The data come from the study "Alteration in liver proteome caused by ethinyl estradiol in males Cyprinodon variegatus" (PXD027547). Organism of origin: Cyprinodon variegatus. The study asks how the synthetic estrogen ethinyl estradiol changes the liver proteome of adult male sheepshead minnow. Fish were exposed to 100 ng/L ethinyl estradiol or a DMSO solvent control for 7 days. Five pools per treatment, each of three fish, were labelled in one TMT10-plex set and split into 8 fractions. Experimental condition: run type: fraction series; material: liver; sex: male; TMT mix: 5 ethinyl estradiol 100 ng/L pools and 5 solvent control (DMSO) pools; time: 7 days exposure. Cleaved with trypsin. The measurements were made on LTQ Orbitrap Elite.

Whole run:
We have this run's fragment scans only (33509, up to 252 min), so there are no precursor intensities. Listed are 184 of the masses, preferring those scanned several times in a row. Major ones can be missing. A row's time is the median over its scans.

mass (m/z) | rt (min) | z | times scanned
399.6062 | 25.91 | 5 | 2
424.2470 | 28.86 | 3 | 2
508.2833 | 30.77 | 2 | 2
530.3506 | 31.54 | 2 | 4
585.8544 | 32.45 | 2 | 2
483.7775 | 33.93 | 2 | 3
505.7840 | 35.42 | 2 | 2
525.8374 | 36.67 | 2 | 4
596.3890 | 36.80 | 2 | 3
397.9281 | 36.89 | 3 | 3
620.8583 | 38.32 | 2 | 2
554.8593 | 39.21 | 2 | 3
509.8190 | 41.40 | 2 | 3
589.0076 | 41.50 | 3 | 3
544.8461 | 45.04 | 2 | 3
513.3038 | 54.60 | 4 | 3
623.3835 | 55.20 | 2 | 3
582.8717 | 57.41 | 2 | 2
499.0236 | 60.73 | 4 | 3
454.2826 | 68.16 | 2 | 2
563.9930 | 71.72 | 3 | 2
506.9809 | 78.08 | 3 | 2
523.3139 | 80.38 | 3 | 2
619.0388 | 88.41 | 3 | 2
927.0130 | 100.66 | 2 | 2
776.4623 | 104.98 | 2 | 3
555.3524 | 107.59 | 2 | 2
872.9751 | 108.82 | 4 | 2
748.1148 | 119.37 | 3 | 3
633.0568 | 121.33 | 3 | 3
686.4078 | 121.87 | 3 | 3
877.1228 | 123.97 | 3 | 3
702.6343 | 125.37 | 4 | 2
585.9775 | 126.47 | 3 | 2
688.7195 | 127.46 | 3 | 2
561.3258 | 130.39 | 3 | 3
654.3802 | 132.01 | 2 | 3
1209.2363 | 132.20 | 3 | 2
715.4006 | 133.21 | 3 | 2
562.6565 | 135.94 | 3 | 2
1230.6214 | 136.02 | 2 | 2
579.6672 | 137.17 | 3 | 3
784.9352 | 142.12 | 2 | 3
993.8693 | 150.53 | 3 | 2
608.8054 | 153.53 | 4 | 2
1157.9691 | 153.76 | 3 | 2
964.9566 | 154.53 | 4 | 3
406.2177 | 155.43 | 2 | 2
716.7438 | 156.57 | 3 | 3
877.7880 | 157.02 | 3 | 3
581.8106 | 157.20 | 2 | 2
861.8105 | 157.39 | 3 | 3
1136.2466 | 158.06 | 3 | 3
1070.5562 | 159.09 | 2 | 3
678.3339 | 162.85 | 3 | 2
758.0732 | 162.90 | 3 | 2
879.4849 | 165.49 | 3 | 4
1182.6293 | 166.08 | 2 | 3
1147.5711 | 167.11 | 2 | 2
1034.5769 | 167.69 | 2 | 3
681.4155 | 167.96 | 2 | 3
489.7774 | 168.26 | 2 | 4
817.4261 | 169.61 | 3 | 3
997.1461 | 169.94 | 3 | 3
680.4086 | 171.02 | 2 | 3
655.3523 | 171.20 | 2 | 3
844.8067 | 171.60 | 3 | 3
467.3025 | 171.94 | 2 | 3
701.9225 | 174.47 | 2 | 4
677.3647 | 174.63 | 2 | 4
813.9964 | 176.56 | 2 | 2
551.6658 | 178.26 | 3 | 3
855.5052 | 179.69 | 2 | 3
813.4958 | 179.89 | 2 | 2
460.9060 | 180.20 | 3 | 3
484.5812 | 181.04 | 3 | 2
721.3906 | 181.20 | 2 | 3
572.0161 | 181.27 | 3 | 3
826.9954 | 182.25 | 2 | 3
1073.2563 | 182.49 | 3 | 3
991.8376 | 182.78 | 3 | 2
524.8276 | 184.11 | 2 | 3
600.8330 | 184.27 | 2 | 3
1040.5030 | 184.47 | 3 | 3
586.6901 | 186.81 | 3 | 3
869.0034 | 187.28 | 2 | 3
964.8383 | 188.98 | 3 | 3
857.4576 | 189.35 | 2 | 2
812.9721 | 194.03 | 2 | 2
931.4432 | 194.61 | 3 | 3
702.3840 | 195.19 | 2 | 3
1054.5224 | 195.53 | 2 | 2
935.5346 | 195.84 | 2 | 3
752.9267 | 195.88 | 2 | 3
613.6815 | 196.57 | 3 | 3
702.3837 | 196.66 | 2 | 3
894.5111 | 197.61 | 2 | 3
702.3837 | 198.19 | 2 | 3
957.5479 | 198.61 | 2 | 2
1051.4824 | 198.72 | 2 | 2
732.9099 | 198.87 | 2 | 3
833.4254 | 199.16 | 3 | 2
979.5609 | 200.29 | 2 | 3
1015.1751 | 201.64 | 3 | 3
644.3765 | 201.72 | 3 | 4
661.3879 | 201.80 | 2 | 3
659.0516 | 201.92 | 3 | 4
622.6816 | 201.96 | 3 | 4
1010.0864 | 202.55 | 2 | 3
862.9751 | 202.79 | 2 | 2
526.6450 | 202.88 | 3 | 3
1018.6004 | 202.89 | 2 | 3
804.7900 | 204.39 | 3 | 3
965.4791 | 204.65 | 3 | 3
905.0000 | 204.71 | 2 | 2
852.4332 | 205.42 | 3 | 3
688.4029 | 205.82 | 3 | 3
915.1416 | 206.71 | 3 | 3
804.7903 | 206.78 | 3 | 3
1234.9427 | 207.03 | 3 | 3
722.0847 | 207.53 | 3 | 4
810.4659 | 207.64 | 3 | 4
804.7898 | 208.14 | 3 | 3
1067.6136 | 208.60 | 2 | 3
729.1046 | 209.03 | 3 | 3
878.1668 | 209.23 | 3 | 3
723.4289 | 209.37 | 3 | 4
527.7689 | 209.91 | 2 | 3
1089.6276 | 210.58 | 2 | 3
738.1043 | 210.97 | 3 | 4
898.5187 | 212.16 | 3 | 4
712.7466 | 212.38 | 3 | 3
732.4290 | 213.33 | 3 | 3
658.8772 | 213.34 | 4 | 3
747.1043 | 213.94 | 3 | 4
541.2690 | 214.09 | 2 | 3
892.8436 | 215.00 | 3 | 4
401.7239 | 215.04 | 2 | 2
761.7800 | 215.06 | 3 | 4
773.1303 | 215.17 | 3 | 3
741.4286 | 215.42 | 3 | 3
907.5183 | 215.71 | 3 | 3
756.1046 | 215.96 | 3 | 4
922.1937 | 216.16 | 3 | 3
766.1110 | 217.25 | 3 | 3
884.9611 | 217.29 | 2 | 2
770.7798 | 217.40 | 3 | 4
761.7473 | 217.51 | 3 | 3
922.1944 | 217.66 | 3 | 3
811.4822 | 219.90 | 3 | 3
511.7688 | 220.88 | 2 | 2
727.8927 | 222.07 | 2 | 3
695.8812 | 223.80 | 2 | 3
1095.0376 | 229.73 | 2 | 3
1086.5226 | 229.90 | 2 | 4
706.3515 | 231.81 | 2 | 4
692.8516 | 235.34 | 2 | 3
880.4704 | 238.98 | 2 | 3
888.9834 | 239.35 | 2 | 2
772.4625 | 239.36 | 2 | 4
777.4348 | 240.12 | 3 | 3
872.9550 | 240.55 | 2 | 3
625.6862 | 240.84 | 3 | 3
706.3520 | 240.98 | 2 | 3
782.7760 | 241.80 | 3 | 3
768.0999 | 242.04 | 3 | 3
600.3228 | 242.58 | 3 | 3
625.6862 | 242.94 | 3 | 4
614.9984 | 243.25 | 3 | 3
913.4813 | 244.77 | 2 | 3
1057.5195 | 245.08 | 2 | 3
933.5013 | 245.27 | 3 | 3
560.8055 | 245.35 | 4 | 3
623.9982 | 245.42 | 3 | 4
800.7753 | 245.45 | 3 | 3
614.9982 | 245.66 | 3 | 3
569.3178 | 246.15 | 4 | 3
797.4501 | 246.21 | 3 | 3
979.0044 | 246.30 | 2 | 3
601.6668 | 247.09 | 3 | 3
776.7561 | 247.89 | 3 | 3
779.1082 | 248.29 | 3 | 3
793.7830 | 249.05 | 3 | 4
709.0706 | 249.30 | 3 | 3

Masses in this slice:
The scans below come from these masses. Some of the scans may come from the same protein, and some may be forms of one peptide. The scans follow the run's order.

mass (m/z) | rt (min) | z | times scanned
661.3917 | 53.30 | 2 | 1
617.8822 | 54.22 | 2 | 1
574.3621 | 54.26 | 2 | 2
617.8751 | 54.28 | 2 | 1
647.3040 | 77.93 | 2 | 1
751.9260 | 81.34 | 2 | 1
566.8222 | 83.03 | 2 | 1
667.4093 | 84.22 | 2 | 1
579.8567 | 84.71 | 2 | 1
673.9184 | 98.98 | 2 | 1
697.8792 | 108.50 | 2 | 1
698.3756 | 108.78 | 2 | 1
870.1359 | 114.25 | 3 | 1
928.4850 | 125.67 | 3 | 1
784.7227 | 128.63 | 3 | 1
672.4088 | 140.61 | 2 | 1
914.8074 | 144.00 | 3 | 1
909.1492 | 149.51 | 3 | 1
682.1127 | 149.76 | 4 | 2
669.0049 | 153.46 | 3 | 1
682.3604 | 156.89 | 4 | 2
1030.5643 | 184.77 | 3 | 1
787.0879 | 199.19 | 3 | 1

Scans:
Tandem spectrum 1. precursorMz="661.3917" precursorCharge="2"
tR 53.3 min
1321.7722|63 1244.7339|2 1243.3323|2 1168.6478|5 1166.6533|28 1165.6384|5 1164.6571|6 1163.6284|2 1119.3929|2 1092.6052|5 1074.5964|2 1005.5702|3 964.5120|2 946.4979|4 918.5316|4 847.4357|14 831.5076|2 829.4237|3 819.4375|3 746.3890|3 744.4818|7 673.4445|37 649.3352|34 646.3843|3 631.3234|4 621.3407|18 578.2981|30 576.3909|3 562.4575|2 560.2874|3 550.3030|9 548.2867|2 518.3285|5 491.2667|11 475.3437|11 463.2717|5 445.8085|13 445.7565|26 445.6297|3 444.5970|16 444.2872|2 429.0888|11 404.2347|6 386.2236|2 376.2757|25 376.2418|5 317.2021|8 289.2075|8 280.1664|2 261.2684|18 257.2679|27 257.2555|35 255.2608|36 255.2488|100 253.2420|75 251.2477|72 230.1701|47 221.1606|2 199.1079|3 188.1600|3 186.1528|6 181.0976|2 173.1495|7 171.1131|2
Fragment ions: 376.28 [y1 +K[+229.1629]], 475.34 [y2 +V], 576.39 [y3 +T], 673.44 [y4 +P], 744.48 [y5 +A], 831.51 [y6 +S], 1005.57 [y8 +SS], 317.20 [b1 +[+229.1629]-S], 404.23 [b2 +S], 491.27 [b3 +S], 578.30 [b4 +S], 649.34 [b5 +A], 746.39 [b6 +P], 847.44 [b7 +T], 946.50 [b8 +V], 386.22 [b2-18], 560.29 [b4-18], 631.32 [b5-18], 829.42 [b7-18], 289.21 [a1], 376.24 [a2], 463.27 [a3], 550.30 [a4], 621.34 [a5], 819.44 [a7], 1321.77 [p], 230.17 [cleaved tag]
Interpretation: [+229.1629]-SSSSAPTVK[+229.1629] (99%)
From: Methylmalonate-semialdehyde/malonate-semialdehyde dehydrogenase [acylating], mitochondrial (A0A3Q2EJU0)

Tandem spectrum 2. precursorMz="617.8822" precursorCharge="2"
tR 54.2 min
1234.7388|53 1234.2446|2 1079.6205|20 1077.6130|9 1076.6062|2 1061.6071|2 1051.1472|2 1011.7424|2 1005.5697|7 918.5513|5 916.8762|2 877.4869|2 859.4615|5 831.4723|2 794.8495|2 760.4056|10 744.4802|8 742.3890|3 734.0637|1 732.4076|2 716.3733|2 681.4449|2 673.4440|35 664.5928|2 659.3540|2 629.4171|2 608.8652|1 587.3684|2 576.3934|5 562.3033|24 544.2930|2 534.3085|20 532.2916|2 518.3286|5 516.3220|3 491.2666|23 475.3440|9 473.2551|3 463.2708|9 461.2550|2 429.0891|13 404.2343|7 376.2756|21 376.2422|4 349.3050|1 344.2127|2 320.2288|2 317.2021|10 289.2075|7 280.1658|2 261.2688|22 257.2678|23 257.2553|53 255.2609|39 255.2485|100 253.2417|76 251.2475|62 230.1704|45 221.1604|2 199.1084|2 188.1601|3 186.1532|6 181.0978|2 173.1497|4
Against scan 1, this peptide measures about 87.02 Da lighter. Shared peaks include that scan's b1, b2, b3, y1, y2, y3, y4 and y5. Moved by the same mass: scan 1's b5 to 562.30 (b4 here), b6 to 659.35 (b5 here), b7 to 760.41 (b6 here), y8 to 918.55 (y7 here).
Fragment ions: 376.28 [y1 +K[+229.1629]], 475.34 [y2 +V], 576.39 [y3 +T], 673.44 [y4 +P], 744.48 [y5 +A], 918.55 [y7 +SS], 317.20 [b1 +[+229.1629]-S], 404.23 [b2 +S], 491.27 [b3 +S], 562.30 [b4 +A], 659.35 [b5 +P], 760.41 [b6 +T], 473.26 [b3-18], 544.29 [b4-18], 742.39 [b6-18], 289.21 [a1], 376.24 [a2], 463.27 [a3], 534.31 [a4], 732.41 [a6], 608.87 [p-18^2], 1234.74 [p], 230.17 [cleaved tag]
Interpretation: [+229.1629]-SSSAPTVK[+229.1629] (90%)
From: Methylmalonate-semialdehyde/malonate-semialdehyde dehydrogenase [acylating], mitochondrial (A0A3Q2EJU0)

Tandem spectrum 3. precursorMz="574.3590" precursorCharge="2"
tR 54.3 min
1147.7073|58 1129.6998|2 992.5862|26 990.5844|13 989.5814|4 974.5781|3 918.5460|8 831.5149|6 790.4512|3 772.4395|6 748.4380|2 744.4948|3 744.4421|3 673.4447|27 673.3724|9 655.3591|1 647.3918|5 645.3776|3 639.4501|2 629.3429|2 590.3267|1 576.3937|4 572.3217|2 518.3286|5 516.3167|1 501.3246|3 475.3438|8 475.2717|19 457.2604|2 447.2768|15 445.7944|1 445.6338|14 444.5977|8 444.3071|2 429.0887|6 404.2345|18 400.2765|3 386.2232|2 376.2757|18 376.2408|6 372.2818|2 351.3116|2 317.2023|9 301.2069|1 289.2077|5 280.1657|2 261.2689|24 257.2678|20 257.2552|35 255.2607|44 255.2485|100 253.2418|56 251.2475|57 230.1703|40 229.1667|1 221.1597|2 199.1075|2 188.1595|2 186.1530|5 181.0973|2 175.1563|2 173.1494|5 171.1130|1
Against scan 2, the neutral mass is about 87.05 Da lighter. Shared peaks include scan 2's b1, b2, y1, y2, y3 and y4. Moved by the same mass: that scan's b5 to 572.32 (b4 here), b6 to 673.37 (b5 here), y7 to 831.51 (y6 here).
Fragment ions: 376.28 [y1 +K[+229.1629]], 475.34 [y2 +V], 576.39 [y3 +T], 673.44 [y4 +P], 831.51 [y6 +SA], 317.20 [b1 +[+229.1629]-S], 404.23 [b2 +S], 475.27 [b3 +A], 572.32 [b4 +P], 673.37 [b5 +T], 772.44 [b6 +V], 386.22 [b2-18], 457.26 [b3-18], 655.36 [b5-18], 289.21 [a1], 376.24 [a2], 447.28 [a3], 645.38 [a5], 744.44 [a6], 1147.71 [p], 230.17 [cleaved tag]
Interpretation: [+229.1629]-SSAPTVK[+229.1629] (99%)
From: Methylmalonate-semialdehyde/malonate-semialdehyde dehydrogenase [acylating], mitochondrial (A0A3Q2EJU0)

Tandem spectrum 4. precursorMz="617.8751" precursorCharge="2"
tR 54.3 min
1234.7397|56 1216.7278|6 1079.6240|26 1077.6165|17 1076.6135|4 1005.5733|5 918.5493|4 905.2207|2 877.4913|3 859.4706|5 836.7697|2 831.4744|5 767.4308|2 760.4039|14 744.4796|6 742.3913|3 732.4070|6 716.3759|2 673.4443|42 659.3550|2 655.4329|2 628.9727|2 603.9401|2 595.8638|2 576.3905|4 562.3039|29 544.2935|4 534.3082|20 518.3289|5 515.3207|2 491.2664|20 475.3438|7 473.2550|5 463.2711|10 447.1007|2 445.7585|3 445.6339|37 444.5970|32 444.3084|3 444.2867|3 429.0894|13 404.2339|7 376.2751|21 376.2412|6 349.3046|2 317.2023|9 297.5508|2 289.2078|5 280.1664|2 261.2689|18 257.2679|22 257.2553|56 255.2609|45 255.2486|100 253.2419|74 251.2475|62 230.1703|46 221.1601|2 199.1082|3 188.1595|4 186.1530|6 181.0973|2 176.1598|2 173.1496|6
Same precursor as scan 2 and at about the same time. Shared peaks include scan 2's b5, b6, y1, y2, y3, y4, y5 and y7.
Fragment ions: 376.28 [y1 +K[+229.1629]], 475.34 [y2 +V], 576.39 [y3 +T], 673.44 [y4 +P], 744.48 [y5 +A], 918.55 [y7 +SS], 317.20 [b1 +[+229.1629]-S], 404.23 [b2 +S], 491.27 [b3 +S], 562.30 [b4 +A], 659.36 [b5 +P], 760.40 [b6 +T], 859.47 [b7 +V], 655.43 [y4-18], 473.26 [b3-18], 544.29 [b4-18], 742.39 [b6-18], 289.21 [a1], 376.24 [a2], 463.27 [a3], 534.31 [a4], 732.41 [a6], 831.47 [a7], 1234.74 [p], 230.17 [cleaved tag]
Interpretation: [+229.1629]-SSSAPTVK[+229.1629] (99%)
From: Methylmalonate-semialdehyde/malonate-semialdehyde dehydrogenase [acylating], mitochondrial (A0A3Q2EJU0)

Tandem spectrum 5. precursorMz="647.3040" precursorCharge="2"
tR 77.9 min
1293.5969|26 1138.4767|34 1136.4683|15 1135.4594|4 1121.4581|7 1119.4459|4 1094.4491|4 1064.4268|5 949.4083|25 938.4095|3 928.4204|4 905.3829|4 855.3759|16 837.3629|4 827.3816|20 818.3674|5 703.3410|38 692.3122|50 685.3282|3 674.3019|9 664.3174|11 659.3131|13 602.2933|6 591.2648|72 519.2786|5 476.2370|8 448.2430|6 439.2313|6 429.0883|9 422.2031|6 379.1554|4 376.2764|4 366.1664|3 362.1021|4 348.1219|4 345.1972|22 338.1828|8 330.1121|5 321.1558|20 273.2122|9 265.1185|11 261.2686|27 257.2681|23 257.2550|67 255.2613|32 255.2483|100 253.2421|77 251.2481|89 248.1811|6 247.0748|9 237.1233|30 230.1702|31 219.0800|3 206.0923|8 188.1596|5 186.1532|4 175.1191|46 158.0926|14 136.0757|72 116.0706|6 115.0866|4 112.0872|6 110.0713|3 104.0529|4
Fragment ions: 175.12 [y1 +R], 338.18 [y2 +Y], 439.23 [y3 +T], 602.29 [y4 +Y], 703.34 [y5 +T], 818.37 [y6 +D], 949.41 [y7 +M], 345.20 [b1 +[+229.1629]-D], 476.24 [b2 +M], 591.26 [b3 +D], 692.31 [b4 +T], 855.38 [b5 +Y], 158.09 [y1-17], 321.16 [y2-17], 422.20 [y3-17], 685.33 [y5-18], 674.30 [b4-18], 837.36 [b5-18], 938.41 [b6-18], 448.24 [a2], 664.32 [a4], 827.38 [a5], 1293.60 [p], 330.11 [MDT-18 internal], 348.12 [MDT internal], 366.17 [TYT internal], 104.05 [immonium M], 112.09 [immonium R-17], 136.08 [immonium Y], 230.17 [cleaved tag]
Interpretation: [+229.1629]-DMDTYTYR (99%)
From: Methylmalonate-semialdehyde/malonate-semialdehyde dehydrogenase [acylating], mitochondrial (A0A3Q2EJU0)

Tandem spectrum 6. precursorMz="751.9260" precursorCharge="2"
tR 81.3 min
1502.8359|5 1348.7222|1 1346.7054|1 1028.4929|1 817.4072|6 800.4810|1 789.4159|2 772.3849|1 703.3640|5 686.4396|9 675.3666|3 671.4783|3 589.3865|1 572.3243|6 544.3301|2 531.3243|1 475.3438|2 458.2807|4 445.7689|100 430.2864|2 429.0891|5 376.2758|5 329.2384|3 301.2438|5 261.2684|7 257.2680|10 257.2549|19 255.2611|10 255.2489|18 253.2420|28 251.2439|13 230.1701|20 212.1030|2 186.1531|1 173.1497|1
Fragment ions: 376.28 [y1 +K[+229.1629]], 475.34 [y2 +V], 589.39 [y3 +N], 686.44 [y4 +P], 800.48 [y5 +N], 329.24 [b1 +[+229.1629]-V], 458.28 [b2 +E], 572.32 [b3 +N], 703.36 [b4 +M], 817.41 [b5 +N], 1028.49 [b7 +PN], 301.24 [a1], 430.29 [a2], 544.33 [a3], 675.37 [a4], 789.42 [a5], 1502.84 [p], 230.17 [cleaved tag]
Interpretation: [+229.1629]-VENMNPNVK[+229.1629] (99%)
From: alanine transaminase (A0A3Q2CKY3)

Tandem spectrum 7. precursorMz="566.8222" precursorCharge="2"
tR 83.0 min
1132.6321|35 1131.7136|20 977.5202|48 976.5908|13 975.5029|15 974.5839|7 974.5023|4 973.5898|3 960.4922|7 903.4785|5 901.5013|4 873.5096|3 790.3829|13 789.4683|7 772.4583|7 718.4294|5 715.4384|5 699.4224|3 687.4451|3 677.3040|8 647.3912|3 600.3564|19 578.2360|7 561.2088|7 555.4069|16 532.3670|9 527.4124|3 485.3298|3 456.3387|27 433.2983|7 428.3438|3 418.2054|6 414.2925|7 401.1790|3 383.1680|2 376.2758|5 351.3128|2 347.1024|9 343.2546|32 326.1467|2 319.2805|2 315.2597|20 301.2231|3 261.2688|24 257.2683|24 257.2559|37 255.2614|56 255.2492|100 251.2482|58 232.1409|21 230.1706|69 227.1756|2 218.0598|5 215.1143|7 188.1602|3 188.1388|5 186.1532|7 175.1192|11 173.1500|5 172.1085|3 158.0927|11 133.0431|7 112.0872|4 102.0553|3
Fragment ions: 175.12 [y1 +R], 232.14 [y2 +G], 418.21 [y4 +GE], 578.24 [y5 +C[+57.0215]], 677.30 [y6 +V], 790.38 [y7 +L], 343.25 [b1 +[+229.1629]-L], 456.34 [b2 +L], 555.41 [b3 +V], 715.44 [b4 +C[+57.0215]], 772.46 [b5 +G], 901.50 [b6 +E], 158.09 [y1-17], 215.11 [y2-17], 401.18 [y4-17], 561.21 [y5-17], 315.26 [a1], 428.34 [a2], 527.41 [a3], 687.45 [a4], 873.51 [a6], 1132.63 [p], 347.10 [C[+57.0215]GE internal], 102.06 [immonium E], 112.09 [immonium R-17], 133.04 [immonium C(cam)], 230.17 [cleaved tag]
Interpretation: [+229.1629]-LLVC[+57.0215]GEGR (99%)
From: alanine transaminase (A0A3Q2CKY3)
Probably mixed in: [+229.1629]-LAADVGK[+229.1629] (2+, m/z 566.36): 376.28 [y1], 414.29 [b2], 433.30 [y2], 485.33 [b3], 532.37 [y3], 600.36 [b4], 647.39 [y4], 699.42 [b5], 718.43 [y5], 789.47 [y6]

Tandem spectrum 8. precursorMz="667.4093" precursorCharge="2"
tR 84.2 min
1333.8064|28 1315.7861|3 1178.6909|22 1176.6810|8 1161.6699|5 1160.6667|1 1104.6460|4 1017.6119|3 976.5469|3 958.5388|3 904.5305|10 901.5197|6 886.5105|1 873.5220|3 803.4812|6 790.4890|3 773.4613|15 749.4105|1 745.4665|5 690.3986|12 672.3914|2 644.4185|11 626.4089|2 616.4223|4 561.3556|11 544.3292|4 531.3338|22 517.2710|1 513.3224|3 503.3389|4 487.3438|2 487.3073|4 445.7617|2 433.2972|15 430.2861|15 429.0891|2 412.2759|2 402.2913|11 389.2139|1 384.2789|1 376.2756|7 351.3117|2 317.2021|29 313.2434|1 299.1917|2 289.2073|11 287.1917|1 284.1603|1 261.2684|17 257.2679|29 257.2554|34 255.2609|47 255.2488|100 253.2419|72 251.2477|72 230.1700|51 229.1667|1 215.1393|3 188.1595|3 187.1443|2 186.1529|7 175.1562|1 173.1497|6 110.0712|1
Fragment ions: 376.28 [y1 +K[+229.1629]], 433.30 [y2 +G], 561.36 [y3 +Q], 690.40 [y4 +E], 803.48 [y5 +L], 904.53 [y6 +T], 1017.61 [y7 +I], 317.20 [b1 +[+229.1629]-S], 430.29 [b2 +I], 531.33 [b3 +T], 644.42 [b4 +L], 773.46 [b5 +E], 901.52 [b6 +Q], 958.54 [b7 +G], 544.33 [y3-17], 672.39 [y4-18], 412.28 [b2-18], 513.32 [b3-18], 626.41 [b4-18], 289.21 [a1], 402.29 [a2], 503.34 [a3], 616.42 [a4], 745.47 [a5], 873.52 [a6], 1333.81 [p], 230.17 [cleaved tag]
Interpretation: [+229.1629]-SITLEQGK[+229.1629] (99%)
From: Methylmalonate-semialdehyde/malonate-semialdehyde dehydrogenase [acylating], mitochondrial (A0A3Q2EJU0)

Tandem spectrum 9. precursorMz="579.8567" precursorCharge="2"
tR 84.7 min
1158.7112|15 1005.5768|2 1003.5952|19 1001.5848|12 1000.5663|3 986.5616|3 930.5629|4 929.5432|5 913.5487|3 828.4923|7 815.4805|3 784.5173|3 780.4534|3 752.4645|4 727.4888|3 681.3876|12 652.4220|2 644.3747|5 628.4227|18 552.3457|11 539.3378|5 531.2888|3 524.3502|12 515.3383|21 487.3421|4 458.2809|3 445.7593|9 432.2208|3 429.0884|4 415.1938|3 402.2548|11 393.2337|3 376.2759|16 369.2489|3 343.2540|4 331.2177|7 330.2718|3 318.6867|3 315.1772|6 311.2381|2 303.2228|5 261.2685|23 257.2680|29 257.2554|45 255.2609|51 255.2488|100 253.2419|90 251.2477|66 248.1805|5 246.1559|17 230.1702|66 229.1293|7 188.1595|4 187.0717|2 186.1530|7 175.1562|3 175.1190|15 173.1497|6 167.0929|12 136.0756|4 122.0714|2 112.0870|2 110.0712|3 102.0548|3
Fragment ions: 175.12 [y1 +R], 246.16 [y2 +A], 432.22 [y4 +GE], 531.29 [y5 +V], 644.37 [y6 +L], 828.49 [y8 +AI], 331.22 [b1 +[+229.1629]-T], 402.25 [b2 +A], 515.34 [b3 +I], 628.42 [b4 +L], 727.49 [b5 +V], 784.52 [b6 +G], 913.55 [b7 +E], 229.13 [y2-17], 415.19 [y4-17], 303.22 [a1], 487.34 [a3], 1158.71 [p], 102.05 [immonium E], 112.09 [immonium R-17], 230.17 [cleaved tag]
Interpretation: [+229.1629]-TAILVGEAR (99%)
From: Methylmalonate-semialdehyde/malonate-semialdehyde dehydrogenase [acylating], mitochondrial (A0A3Q2EJU0)

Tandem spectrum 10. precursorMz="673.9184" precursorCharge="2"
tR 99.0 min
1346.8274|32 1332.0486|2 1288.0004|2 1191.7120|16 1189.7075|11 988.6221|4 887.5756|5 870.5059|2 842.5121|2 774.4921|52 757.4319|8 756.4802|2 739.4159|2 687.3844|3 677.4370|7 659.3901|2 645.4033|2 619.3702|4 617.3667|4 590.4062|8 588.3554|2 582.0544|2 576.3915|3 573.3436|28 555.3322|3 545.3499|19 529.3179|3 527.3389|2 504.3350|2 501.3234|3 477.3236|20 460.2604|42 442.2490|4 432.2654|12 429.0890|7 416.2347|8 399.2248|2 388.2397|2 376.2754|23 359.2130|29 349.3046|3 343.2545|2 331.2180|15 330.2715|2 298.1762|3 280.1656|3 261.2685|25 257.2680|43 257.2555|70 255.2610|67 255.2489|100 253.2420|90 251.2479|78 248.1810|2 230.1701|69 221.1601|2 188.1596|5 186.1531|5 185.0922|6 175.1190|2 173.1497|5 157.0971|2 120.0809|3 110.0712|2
Fragment ions: 376.28 [y1 +K[+229.1629]], 477.32 [y2 +T], 590.41 [y3 +I], 677.44 [y4 +S], 774.49 [y5 +P], 887.58 [y6 +L], 988.62 [y7 +T], 359.21 [b1 +[+229.1629]-E], 460.26 [b2 +T], 573.34 [b3 +L], 757.43 [b5 +PS], 870.51 [b6 +I], 756.48 [y5-18], 442.25 [b2-18], 555.33 [b3-18], 739.42 [b5-18], 331.22 [a1], 432.27 [a2], 545.35 [a3], 842.51 [a6], 1346.83 [p], 280.17 [LPS-18 internal], 298.18 [LPS internal], 399.22 [TLPS internal], 230.17 [cleaved tag]
Interpretation: [+229.1629]-ETLPSITK[+229.1629] (99%)
From: Methylmalonate-semialdehyde/malonate-semialdehyde dehydrogenase [acylating], mitochondrial (A0A3Q2EJU0)

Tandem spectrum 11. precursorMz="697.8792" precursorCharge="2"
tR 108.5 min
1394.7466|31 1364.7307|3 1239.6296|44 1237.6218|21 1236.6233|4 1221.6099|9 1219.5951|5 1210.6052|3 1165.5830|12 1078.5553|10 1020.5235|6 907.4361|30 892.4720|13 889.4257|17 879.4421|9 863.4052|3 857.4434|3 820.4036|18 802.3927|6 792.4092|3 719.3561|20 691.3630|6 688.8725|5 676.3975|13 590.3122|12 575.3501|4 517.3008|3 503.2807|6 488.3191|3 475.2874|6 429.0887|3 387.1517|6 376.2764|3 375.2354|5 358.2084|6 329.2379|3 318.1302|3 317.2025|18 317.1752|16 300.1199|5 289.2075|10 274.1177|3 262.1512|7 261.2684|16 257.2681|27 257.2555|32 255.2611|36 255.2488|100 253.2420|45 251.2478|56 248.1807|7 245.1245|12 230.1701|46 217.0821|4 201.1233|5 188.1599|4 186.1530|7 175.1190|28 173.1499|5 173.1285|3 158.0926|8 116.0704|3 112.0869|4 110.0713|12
Fragment ions: 175.12 [y1 +R], 262.15 [y2 +S], 375.24 [y3 +L], 488.32 [y4 +I], 575.35 [y5 +S], 676.40 [y6 +T], 892.47 [y8 +SE], 1078.56 [y9 +W], 317.20 [b1 +[+229.1629]-S], 503.28 [b2 +W], 590.31 [b3 +S], 719.36 [b4 +E], 820.40 [b5 +T], 907.44 [b6 +S], 1020.52 [b7 +I], 158.09 [y1-17], 245.12 [y2-17], 358.21 [y3-17], 802.39 [b5-18], 889.43 [b6-18], 289.21 [a1], 475.29 [a2], 691.36 [a4], 792.41 [a5], 879.44 [a6], 688.87 [p-18^2], 1394.75 [p], 300.12 [SET-18 internal], 318.13 [SET internal], 112.09 [immonium R-17], 230.17 [cleaved tag]
Interpretation: [+229.1629]-SWSETSILSR (99%)
From: a variant or close relative of Methylmalonate-semialdehyde/malonate-semialdehyde dehydrogenase [acylating], mitochondrial (A0A3Q2EJU0)

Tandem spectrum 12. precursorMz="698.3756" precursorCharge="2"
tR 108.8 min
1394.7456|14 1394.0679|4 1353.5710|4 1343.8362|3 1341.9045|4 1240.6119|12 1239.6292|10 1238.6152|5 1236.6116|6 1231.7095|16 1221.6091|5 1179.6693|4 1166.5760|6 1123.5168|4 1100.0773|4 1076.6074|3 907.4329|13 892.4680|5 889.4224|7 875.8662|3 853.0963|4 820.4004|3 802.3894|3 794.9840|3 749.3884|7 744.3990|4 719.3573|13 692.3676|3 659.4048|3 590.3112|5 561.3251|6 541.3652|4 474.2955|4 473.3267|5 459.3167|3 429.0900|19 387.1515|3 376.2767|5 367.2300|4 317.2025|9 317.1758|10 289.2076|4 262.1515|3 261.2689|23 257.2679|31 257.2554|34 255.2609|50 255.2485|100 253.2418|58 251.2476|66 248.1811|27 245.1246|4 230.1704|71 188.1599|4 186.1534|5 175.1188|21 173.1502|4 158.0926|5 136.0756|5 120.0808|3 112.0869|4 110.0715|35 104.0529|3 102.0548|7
Fragment ions: 175.12 [y1 +R], 262.15 [y2 +S], 892.47 [y8], 317.20 [b1 +[+229.1629]-S], 590.31 [b3 +WS], 719.36 [b4 +E], 820.40 [b5 +T], 907.43 [b6 +S], 158.09 [y1-17], 245.12 [y2-17], 802.39 [b5-18], 889.42 [b6-18], 289.21 [a1], 1394.75 [p], 102.05 [immonium E], 112.09 [immonium R-17], 230.17 [cleaved tag]
Interpretation: [+229.1629]-SWSETSILSR via the M+1 peak (90%)
From: a variant or close relative of Methylmalonate-semialdehyde/malonate-semialdehyde dehydrogenase [acylating], mitochondrial (A0A3Q2EJU0)

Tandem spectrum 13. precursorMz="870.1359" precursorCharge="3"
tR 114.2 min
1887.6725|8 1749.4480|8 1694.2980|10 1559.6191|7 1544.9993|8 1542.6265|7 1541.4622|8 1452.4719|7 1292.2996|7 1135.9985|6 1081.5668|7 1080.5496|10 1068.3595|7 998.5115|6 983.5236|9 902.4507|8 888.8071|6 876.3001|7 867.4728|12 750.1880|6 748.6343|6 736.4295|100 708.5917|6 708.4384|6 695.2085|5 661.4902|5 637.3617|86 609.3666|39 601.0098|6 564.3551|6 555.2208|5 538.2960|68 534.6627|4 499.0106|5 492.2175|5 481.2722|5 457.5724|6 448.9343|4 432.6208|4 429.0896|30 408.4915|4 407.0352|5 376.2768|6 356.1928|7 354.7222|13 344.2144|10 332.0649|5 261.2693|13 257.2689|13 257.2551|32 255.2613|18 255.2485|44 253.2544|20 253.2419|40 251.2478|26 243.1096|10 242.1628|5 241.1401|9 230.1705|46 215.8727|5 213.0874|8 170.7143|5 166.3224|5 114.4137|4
Fragment ions: 344.21 [b1 +[+229.1629]-N], 481.27 [b2 +H], 241.14 [b2^2], 538.30 [b3 +G], 637.36 [b4 +V], 736.43 [b5 +V], 867.47 [b6 +M], 983.52 [b14^2], 609.37 [a4], 708.44 [a5], 356.19 [LNQ internal], 230.17 [cleaved tag]
Interpretation: [+229.1629]-NHGVVMPDANK[+229.1629]ENTLNQLVG (35%); or [+229.1629]-NHGVVMPDANK[+229.1629]ENTINQLVG (35%)
From: Methylmalonate-semialdehyde/malonate-semialdehyde dehydrogenase [acylating], mitochondrial (A0A3Q2EJU0), if the peptide is right

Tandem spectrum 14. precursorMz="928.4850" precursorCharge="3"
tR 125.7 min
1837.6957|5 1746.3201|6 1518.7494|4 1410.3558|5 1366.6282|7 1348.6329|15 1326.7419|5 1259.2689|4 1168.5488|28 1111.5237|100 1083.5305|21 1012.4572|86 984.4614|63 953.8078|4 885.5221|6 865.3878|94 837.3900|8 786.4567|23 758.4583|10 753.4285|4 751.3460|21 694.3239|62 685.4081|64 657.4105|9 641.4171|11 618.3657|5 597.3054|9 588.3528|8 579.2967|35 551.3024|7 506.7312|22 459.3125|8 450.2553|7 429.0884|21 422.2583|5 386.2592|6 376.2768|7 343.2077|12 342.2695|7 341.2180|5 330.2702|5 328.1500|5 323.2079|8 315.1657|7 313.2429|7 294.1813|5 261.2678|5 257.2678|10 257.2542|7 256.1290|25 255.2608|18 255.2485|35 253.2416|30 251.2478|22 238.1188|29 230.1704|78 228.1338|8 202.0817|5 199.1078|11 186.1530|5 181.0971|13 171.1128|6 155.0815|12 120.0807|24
Fragment ions: 376.28 [y1 +K[+229.1629]], 450.26 [b2 +[+229.1629]-GY], 579.30 [b3 +E], 694.32 [b4 +N[+0.9840]], 751.35 [b5 +G], 865.39 [b6 +N], 1012.46 [b7 +F], 1111.52 [b8 +V], 1168.55 [b9 +G], 459.31 [y2-64], 1348.63 [b11-18], 422.26 [a2], 551.30 [a3], 837.39 [a6], 984.46 [a7], 1083.53 [a8], 155.08 [GP internal], 171.11 [PT-28 internal], 181.10 [PT-18 internal], 199.11 [PT internal], 202.08 [SN internal], 238.12 [GPT-18 internal], 256.13 [GPT internal], 315.17 [LSN internal], 120.08 [immonium F], 230.17 [cleaved tag]
Interpretation: [+229.1629]-GYEN[+0.9840]GNFVGPTILSNVRPDM[+15.9949]K[+229.1629] (70%); or [+229.1629]-GYEN[+0.9840]GNFVGPTILSNVRP[+15.9949]DMK[+229.1629] (25%)
From: a variant or close relative of Methylmalonate-semialdehyde/malonate-semialdehyde dehydrogenase [acylating], mitochondrial (A0A3Q2EJU0)

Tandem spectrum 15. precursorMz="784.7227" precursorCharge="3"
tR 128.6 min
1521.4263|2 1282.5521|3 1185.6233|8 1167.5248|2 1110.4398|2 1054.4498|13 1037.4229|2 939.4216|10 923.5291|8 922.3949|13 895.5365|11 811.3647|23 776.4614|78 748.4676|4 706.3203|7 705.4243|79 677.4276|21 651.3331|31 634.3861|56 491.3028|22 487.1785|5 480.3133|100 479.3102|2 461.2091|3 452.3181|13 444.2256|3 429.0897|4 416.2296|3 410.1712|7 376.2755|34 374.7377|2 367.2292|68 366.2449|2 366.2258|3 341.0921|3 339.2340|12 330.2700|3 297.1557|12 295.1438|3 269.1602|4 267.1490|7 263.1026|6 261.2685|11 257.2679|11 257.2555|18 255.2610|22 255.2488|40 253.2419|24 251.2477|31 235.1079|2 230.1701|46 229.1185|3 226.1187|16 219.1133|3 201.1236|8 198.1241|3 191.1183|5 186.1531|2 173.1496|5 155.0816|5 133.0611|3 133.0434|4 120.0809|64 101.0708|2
Fragment ions: 376.28 [y1 +K[+229.1629]], 491.30 [y2 +D], 651.33 [y3 +C[+57.0215]], 811.36 [y4 +C[+57.0215]], 939.42 [y5 +Q], 1054.45 [y6 +D], 1167.52 [y7 +I], 1282.55 [y8 +D], 367.23 [b1 +[+229.1629]-H], 480.31 [b2 +I], 634.39 [b4 +PG], 705.42 [b5 +A], 776.46 [b6 +A], 923.53 [b7 +F], 1185.62 [b9 +FD], 922.39 [y5-17], 461.21 [y5-18^2], 1037.42 [y6-17], 339.23 [a1], 452.32 [a2], 677.43 [a5], 748.47 [a6], 895.54 [a7], 155.08 [PG internal], 191.12 [AF-28 internal], 201.12 [DI-28 internal], 219.11 [AF internal], 226.12 [PGA internal], 229.12 [DI internal], 235.11 [FD-28 internal], 263.10 [FD internal], 267.15 [FF-28 internal], 295.14 [FF internal], 297.16 [PGAA internal], 410.17 [FFD internal], 444.23 [PGAAF internal], 101.07 [immonium Q], 120.08 [immonium F], 133.04 [immonium C(cam)], 230.17 [cleaved tag]
Interpretation: [+229.1629]-HIPGAAFFDIDQC[+57.0215]C[+57.0215]DK[+229.1629] (99%)
From: Sulfurtransferase (A0A3Q2GHI2)

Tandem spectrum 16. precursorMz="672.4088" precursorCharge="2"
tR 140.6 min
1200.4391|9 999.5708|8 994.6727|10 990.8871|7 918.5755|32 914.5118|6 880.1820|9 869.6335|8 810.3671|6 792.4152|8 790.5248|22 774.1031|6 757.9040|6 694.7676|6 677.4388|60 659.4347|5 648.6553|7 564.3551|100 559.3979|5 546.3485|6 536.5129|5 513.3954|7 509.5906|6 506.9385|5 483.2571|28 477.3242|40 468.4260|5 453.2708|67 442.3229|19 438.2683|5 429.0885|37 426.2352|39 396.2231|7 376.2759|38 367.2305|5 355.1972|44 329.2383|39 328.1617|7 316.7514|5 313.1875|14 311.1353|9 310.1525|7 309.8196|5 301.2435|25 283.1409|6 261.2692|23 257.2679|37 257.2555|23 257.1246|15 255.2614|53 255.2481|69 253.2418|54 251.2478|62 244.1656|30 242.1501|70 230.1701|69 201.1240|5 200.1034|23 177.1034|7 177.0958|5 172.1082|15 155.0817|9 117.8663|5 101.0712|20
Fragment ions: 376.28 [y1 +K[+229.1629]], 477.32 [y2 +T], 564.36 [y3 +S], 677.44 [y4 +I], 790.52 [y5 +L], 918.58 [y7 +GA], 355.20 [b3 +[+42.0106]-ALQ], 426.24 [b4 +A], 483.26 [b5 +G], 546.35 [y3-18], 659.43 [y4-18], 200.10 [AGA internal], 242.15 [GAL internal], 257.12 [QAG internal], 313.19 [LQA internal], 328.16 [QAGA internal], 101.07 [immonium Q], 230.17 [cleaved tag]
Interpretation: [+42.0106]-ALQAGALISTK[+229.1629] (99%)
From: Sulfurtransferase (A0A3Q2GHI2)

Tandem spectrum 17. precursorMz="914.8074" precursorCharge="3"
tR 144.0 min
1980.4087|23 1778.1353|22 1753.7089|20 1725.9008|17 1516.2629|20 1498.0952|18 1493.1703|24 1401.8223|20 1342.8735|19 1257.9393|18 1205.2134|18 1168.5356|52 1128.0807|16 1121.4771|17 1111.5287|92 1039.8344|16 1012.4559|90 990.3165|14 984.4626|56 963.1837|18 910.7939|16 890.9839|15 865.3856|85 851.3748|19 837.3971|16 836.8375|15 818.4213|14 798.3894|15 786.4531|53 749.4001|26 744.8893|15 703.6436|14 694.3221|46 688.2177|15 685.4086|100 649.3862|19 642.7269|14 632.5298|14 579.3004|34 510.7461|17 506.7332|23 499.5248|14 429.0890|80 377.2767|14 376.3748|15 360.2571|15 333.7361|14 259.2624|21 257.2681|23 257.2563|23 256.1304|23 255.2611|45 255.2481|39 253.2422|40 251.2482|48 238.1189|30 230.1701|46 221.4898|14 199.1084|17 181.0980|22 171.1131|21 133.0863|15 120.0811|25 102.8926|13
Fragment ions: 749.40 [y4], 579.30 [b3 +[+229.1629]-GYE], 694.32 [b4 +N[+0.9840]], 865.39 [b6 +GN], 1012.46 [b7 +F], 1111.53 [b8 +V], 1168.54 [b9 +G], 685.41 [y4-64], 786.45 [y5-64], 984.46 [a7], 238.12 [GPT-18 internal], 256.13 [GPT internal], 120.08 [immonium F], 230.17 [cleaved tag]
Interpretation: [+229.1629]-GYEN[+0.9840]GNFVGPTIISNVTPEM[+15.9949]K[+229.1629] (60%); or [+229.1629]-GYEN[+0.9840]GNFVGPTIISNVTP[+15.9949]EMK[+229.1629] (15%)
From: Methylmalonate-semialdehyde/malonate-semialdehyde dehydrogenase [acylating], mitochondrial (A0A3Q2EJU0), if the peptide is right

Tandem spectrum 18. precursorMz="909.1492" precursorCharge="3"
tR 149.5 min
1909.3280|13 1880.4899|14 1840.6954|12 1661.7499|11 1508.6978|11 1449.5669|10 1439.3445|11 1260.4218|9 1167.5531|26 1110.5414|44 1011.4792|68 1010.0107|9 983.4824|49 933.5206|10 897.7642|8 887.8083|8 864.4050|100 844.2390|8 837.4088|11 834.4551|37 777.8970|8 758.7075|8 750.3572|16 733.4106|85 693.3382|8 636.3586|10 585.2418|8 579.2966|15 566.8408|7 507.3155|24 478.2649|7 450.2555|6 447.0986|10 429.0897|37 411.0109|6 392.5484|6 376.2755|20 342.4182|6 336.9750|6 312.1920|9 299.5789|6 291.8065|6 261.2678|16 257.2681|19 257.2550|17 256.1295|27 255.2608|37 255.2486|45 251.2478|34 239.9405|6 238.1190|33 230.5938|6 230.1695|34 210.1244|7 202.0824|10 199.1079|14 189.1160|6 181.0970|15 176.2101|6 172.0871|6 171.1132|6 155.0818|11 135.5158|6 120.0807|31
Fragment ions: 376.28 [y1 +K[+229.1629]], 507.32 [y2 +M], 636.36 [y3 +E], 733.41 [y4 +P], 834.46 [y5 +T], 933.52 [y6 +V], 450.26 [b2 +[+229.1629]-GY], 579.30 [b3 +E], 693.34 [b4 +N], 750.36 [b5 +G], 864.41 [b6 +N], 1011.48 [b7 +F], 1110.54 [b8 +V], 1167.55 [b9 +G], 983.48 [a7], 155.08 [GP internal], 171.11 [PT-28 internal], 181.10 [PT-18 internal], 199.11 [PT internal], 202.08 [SN internal], 238.12 [GPT-18 internal], 256.13 [GPT internal], 312.19 [PTI internal], 120.08 [immonium F], 230.17 [cleaved tag]
Interpretation: [+229.1629]-GYENGNFVGPTIISNVTPEMK[+229.1629] (99%)
From: Methylmalonate-semialdehyde/malonate-semialdehyde dehydrogenase [acylating], mitochondrial (A0A3Q2EJU0)

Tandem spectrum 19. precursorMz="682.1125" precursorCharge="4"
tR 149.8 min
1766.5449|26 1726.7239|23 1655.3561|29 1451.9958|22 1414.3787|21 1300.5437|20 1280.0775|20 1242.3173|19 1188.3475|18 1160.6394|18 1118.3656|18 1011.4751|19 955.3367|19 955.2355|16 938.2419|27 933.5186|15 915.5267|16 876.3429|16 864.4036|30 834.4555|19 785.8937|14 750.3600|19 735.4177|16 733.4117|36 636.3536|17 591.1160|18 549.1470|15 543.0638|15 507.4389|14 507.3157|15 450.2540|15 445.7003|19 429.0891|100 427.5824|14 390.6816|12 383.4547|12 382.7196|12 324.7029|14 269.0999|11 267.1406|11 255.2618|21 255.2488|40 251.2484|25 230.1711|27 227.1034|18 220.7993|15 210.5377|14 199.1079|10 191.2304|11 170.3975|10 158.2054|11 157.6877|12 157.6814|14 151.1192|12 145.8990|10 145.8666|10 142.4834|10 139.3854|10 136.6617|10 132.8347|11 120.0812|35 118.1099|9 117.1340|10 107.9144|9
Same neutral mass as scan 18, at another charge and at about the same time. The peaks in common include that scan's b5, b6, b7, y2, y3, y4, y5 and y6.
Fragment ions: 507.32 [y2 +MK[+229.1629]], 636.35 [y3 +E], 733.41 [y4 +P], 834.46 [y5 +T], 933.52 [y6 +V], 450.25 [b2 +[+229.1629]-GY], 750.36 [b5 +ENG], 864.40 [b6 +N], 1011.48 [b7 +F], 915.53 [y6-18], 120.08 [immonium F], 230.17 [cleaved tag]
Interpretation: [+229.1629]-GYENGNFVGPTIISNVTPEMK[+229.1629] (90%)
From: Methylmalonate-semialdehyde/malonate-semialdehyde dehydrogenase [acylating], mitochondrial (A0A3Q2EJU0)

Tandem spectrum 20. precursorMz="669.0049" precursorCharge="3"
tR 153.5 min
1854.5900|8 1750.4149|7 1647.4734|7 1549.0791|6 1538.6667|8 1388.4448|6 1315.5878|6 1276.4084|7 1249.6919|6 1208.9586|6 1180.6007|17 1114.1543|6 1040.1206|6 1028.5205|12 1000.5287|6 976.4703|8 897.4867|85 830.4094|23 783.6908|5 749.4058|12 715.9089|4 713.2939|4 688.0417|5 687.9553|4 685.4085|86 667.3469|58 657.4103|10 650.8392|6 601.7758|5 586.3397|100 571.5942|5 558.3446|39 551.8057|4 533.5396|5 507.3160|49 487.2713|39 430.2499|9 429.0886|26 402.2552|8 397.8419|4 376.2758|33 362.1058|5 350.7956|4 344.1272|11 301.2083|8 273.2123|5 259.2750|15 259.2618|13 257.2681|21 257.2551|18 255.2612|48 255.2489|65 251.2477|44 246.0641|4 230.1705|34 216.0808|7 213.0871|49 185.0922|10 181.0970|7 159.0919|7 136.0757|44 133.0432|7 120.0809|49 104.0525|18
Fragment ions: 376.28 [y1 +K[+229.1629]], 507.32 [y2 +M], 667.35 [y3 +C[+57.0215]], 830.41 [y4 +Y], 301.21 [b1 +[+229.1629]-A], 430.25 [b2 +E], 487.27 [b3 +G], 586.34 [b4 +V], 685.41 [b5 +V], 897.49 [b7 +PD], 1028.52 [b8 +M], 273.21 [a1], 402.26 [a2], 558.34 [a4], 657.41 [a5], 1000.53 [a8], 185.09 [PD-28 internal], 213.09 [PD internal], 344.13 [PDM internal], 104.05 [immonium M], 120.08 [immonium F], 133.04 [immonium C(cam)], 136.08 [immonium Y], 230.17 [cleaved tag]
Interpretation: [+229.1629]-AEGVVPDMFYC[+57.0215]MK[+229.1629] (99%)
From: alanine transaminase (A0A3Q2CKY3)

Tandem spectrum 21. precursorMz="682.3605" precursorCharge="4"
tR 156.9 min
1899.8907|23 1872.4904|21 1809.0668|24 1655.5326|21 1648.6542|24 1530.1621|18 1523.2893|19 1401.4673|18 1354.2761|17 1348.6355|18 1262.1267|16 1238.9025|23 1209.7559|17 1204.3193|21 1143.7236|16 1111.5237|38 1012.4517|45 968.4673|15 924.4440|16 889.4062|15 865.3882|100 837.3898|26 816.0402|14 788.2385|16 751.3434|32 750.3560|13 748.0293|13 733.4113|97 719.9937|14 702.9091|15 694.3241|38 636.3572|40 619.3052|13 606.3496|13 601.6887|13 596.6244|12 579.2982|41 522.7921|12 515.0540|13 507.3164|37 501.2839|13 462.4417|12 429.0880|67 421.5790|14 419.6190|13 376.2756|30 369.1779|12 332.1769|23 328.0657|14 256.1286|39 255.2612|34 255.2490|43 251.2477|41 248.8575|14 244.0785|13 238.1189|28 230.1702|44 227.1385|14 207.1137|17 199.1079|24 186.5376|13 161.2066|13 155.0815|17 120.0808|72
Relative to scan 18, this peptide measures about 0.99 Da heavier. Recurring here: scan 18's b3, y1, y2, y3 and y4. Shifted by that mass: scan 18's b4 to 694.32, b5 to 751.34, b6 to 865.39, b7 to 1012.45, b8 to 1111.52.
Fragment ions: 376.28 [y1 +K[+229.1629]], 507.32 [y2 +M], 636.36 [y3 +E], 733.41 [y4 +P], 579.30 [b3 +[+229.1629]-GYE], 694.32 [b4 +N[+0.9840]], 751.34 [b5 +G], 865.39 [b6 +N], 1012.45 [b7 +F], 1111.52 [b8 +V], 1348.64 [b11-18], 837.39 [a6], 238.12 [GPT-18 internal], 256.13 [GPT internal], 120.08 [immonium F], 230.17 [cleaved tag]
Interpretation: [+229.1629]-GYEN[+0.9840]GNFVGPTIISNVTPEMK[+229.1629] (98%)
From: Methylmalonate-semialdehyde/malonate-semialdehyde dehydrogenase [acylating], mitochondrial (A0A3Q2EJU0)

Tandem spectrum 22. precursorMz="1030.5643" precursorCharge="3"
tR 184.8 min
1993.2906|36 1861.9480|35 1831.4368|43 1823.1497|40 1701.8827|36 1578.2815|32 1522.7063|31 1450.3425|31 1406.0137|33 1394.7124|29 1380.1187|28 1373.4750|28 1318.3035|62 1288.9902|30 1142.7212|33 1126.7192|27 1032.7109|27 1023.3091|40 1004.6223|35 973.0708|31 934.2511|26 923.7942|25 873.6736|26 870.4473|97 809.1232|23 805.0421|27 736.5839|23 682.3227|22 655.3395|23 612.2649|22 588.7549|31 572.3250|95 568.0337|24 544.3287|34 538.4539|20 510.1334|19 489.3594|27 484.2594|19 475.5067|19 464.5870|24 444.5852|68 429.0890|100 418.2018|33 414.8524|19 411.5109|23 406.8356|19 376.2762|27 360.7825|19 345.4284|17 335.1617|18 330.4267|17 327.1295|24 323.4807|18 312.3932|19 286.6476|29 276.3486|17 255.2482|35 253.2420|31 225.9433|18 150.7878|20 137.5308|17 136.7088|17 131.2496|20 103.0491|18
Fragment ions: 376.28 [y1 +K[+229.1629]], 489.36 [y2 +L], 572.33 [b4], 870.45 [b7 +PSN], 544.33 [a4]
Interpretation: [+229.1629]-DGGIPSNPDNIYLSTGASDAIVTILK[+229.1629] (60%)
From: alanine transaminase (A0A3Q2CKY3), if the peptide is right

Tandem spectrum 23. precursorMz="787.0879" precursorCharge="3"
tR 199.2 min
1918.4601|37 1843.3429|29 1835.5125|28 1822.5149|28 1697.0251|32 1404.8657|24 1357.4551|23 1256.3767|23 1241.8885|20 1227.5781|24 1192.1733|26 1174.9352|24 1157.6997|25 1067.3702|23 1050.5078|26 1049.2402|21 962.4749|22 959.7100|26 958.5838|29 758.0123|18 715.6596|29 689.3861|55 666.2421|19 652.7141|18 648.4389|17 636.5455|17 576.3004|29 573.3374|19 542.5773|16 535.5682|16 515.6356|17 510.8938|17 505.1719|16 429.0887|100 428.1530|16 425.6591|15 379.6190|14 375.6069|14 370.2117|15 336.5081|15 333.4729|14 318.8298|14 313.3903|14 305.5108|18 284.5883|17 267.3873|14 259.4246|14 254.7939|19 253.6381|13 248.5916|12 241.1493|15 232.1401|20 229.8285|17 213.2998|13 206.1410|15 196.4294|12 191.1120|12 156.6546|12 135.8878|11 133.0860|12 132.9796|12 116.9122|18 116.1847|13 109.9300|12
Fragment ions: 232.14 [y2 +GR], 573.34 [y5 +LLD], 576.30 [b3 +[+229.1629]-VC[+57.0215]S], 689.39 [b4 +L]
Interpretation: [+229.1629]-VC[+57.0215]SLIQSGVDEGAQLLLDGR (60%)
From: Methylmalonate-semialdehyde/malonate-semialdehyde dehydrogenase [acylating], mitochondrial (A0A3Q2EJU0), if the peptide is right

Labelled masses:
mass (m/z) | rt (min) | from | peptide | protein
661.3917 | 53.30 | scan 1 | [+229.1629]-SSSSAPTVK[+229.1629] | Methylmalonate-semialdehyde/malonate-semialdehyde dehydrogenase [acylating], mitochondrial (A0A3Q2EJU0)
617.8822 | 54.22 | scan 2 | [+229.1629]-SSSAPTVK[+229.1629] | Methylmalonate-semialdehyde/malonate-semialdehyde dehydrogenase [acylating], mitochondrial (A0A3Q2EJU0)
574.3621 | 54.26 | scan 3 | [+229.1629]-SSAPTVK[+229.1629] | Methylmalonate-semialdehyde/malonate-semialdehyde dehydrogenase [acylating], mitochondrial (A0A3Q2EJU0)
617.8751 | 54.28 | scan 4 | [+229.1629]-SSSAPTVK[+229.1629] | Methylmalonate-semialdehyde/malonate-semialdehyde dehydrogenase [acylating], mitochondrial (A0A3Q2EJU0)
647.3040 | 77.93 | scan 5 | [+229.1629]-DMDTYTYR | Methylmalonate-semialdehyde/malonate-semialdehyde dehydrogenase [acylating], mitochondrial (A0A3Q2EJU0)
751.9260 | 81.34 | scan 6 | [+229.1629]-VENMNPNVK[+229.1629] | alanine transaminase (A0A3Q2CKY3)
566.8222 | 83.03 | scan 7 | [+229.1629]-LLVC[+57.0215]GEGR | alanine transaminase (A0A3Q2CKY3)
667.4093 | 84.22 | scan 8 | [+229.1629]-SITLEQGK[+229.1629] | Methylmalonate-semialdehyde/malonate-semialdehyde dehydrogenase [acylating], mitochondrial (A0A3Q2EJU0)
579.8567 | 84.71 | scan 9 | [+229.1629]-TAILVGEAR | Methylmalonate-semialdehyde/malonate-semialdehyde dehydrogenase [acylating], mitochondrial (A0A3Q2EJU0)
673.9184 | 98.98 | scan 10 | [+229.1629]-ETLPSITK[+229.1629] | Methylmalonate-semialdehyde/malonate-semialdehyde dehydrogenase [acylating], mitochondrial (A0A3Q2EJU0)
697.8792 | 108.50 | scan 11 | [+229.1629]-SWSETSILSR | a variant or close relative of Methylmalonate-semialdehyde/malonate-semialdehyde dehydrogenase [acylating], mitochondrial (A0A3Q2EJU0)
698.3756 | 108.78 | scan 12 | [+229.1629]-SWSETSILSR via the M+1 peak | a variant or close relative of Methylmalonate-semialdehyde/malonate-semialdehyde dehydrogenase [acylating], mitochondrial (A0A3Q2EJU0)
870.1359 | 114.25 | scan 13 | [+229.1629]-NHGVVMPDANK[+229.1629]ENTLNQLVG (only a guess) | Methylmalonate-semialdehyde/malonate-semialdehyde dehydrogenase [acylating], mitochondrial (A0A3Q2EJU0), if the peptide is right
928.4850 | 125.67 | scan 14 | [+229.1629]-GYEN[+0.9840]GNFVGPTILSNVRPDM[+15.9949]K[+229.1629] (site uncertain) | a variant or close relative of Methylmalonate-semialdehyde/malonate-semialdehyde dehydrogenase [acylating], mitochondrial (A0A3Q2EJU0)
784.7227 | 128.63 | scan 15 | [+229.1629]-HIPGAAFFDIDQC[+57.0215]C[+57.0215]DK[+229.1629] | Sulfurtransferase (A0A3Q2GHI2)
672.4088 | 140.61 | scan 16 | [+42.0106]-ALQAGALISTK[+229.1629] | Sulfurtransferase (A0A3Q2GHI2)
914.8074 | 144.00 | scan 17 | [+229.1629]-GYEN[+0.9840]GNFVGPTIISNVTPEM[+15.9949]K[+229.1629] (uncertain) | Methylmalonate-semialdehyde/malonate-semialdehyde dehydrogenase [acylating], mitochondrial (A0A3Q2EJU0), if the peptide is right
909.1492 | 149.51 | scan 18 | [+229.1629]-GYENGNFVGPTIISNVTPEMK[+229.1629] | Methylmalonate-semialdehyde/malonate-semialdehyde dehydrogenase [acylating], mitochondrial (A0A3Q2EJU0)
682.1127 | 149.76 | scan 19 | [+229.1629]-GYENGNFVGPTIISNVTPEMK[+229.1629] | Methylmalonate-semialdehyde/malonate-semialdehyde dehydrogenase [acylating], mitochondrial (A0A3Q2EJU0)
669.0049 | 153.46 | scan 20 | [+229.1629]-AEGVVPDMFYC[+57.0215]MK[+229.1629] | alanine transaminase (A0A3Q2CKY3)
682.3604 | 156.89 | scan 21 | [+229.1629]-GYEN[+0.9840]GNFVGPTIISNVTPEMK[+229.1629] | Methylmalonate-semialdehyde/malonate-semialdehyde dehydrogenase [acylating], mitochondrial (A0A3Q2EJU0)
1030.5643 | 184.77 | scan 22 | [+229.1629]-DGGIPSNPDNIYLSTGASDAIVTILK[+229.1629] (uncertain) | alanine transaminase (A0A3Q2CKY3), if the peptide is right
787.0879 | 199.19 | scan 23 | [+229.1629]-VC[+57.0215]SLIQSGVDEGAQLLLDGR (uncertain) | Methylmalonate-semialdehyde/malonate-semialdehyde dehydrogenase [acylating], mitochondrial (A0A3Q2EJU0), if the peptide is right

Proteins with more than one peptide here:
- Scans 1, 2, 3, 4, 5, 8, 9, 10, 11, 12, 14, 18, 19 and 21: 10 peptides of Methylmalonate-semialdehyde/malonate-semialdehyde dehydrogenase [acylating], mitochondrial (A0A3Q2EJU0) or of its close relatives. Scans 13, 17 and 23 may belong here too.
- Scans 6, 7 and 20: 3 peptides of alanine transaminase (A0A3Q2CKY3). These scans cover residues 526-534, 673-680 and 931-943 of its 997 residues. Scan 22 may belong here too.
- Scans 15 and 16: 2 peptides of Sulfurtransferase (A0A3Q2GHI2). These scans cover residues 8-18 and 54-69 of its 298 residues.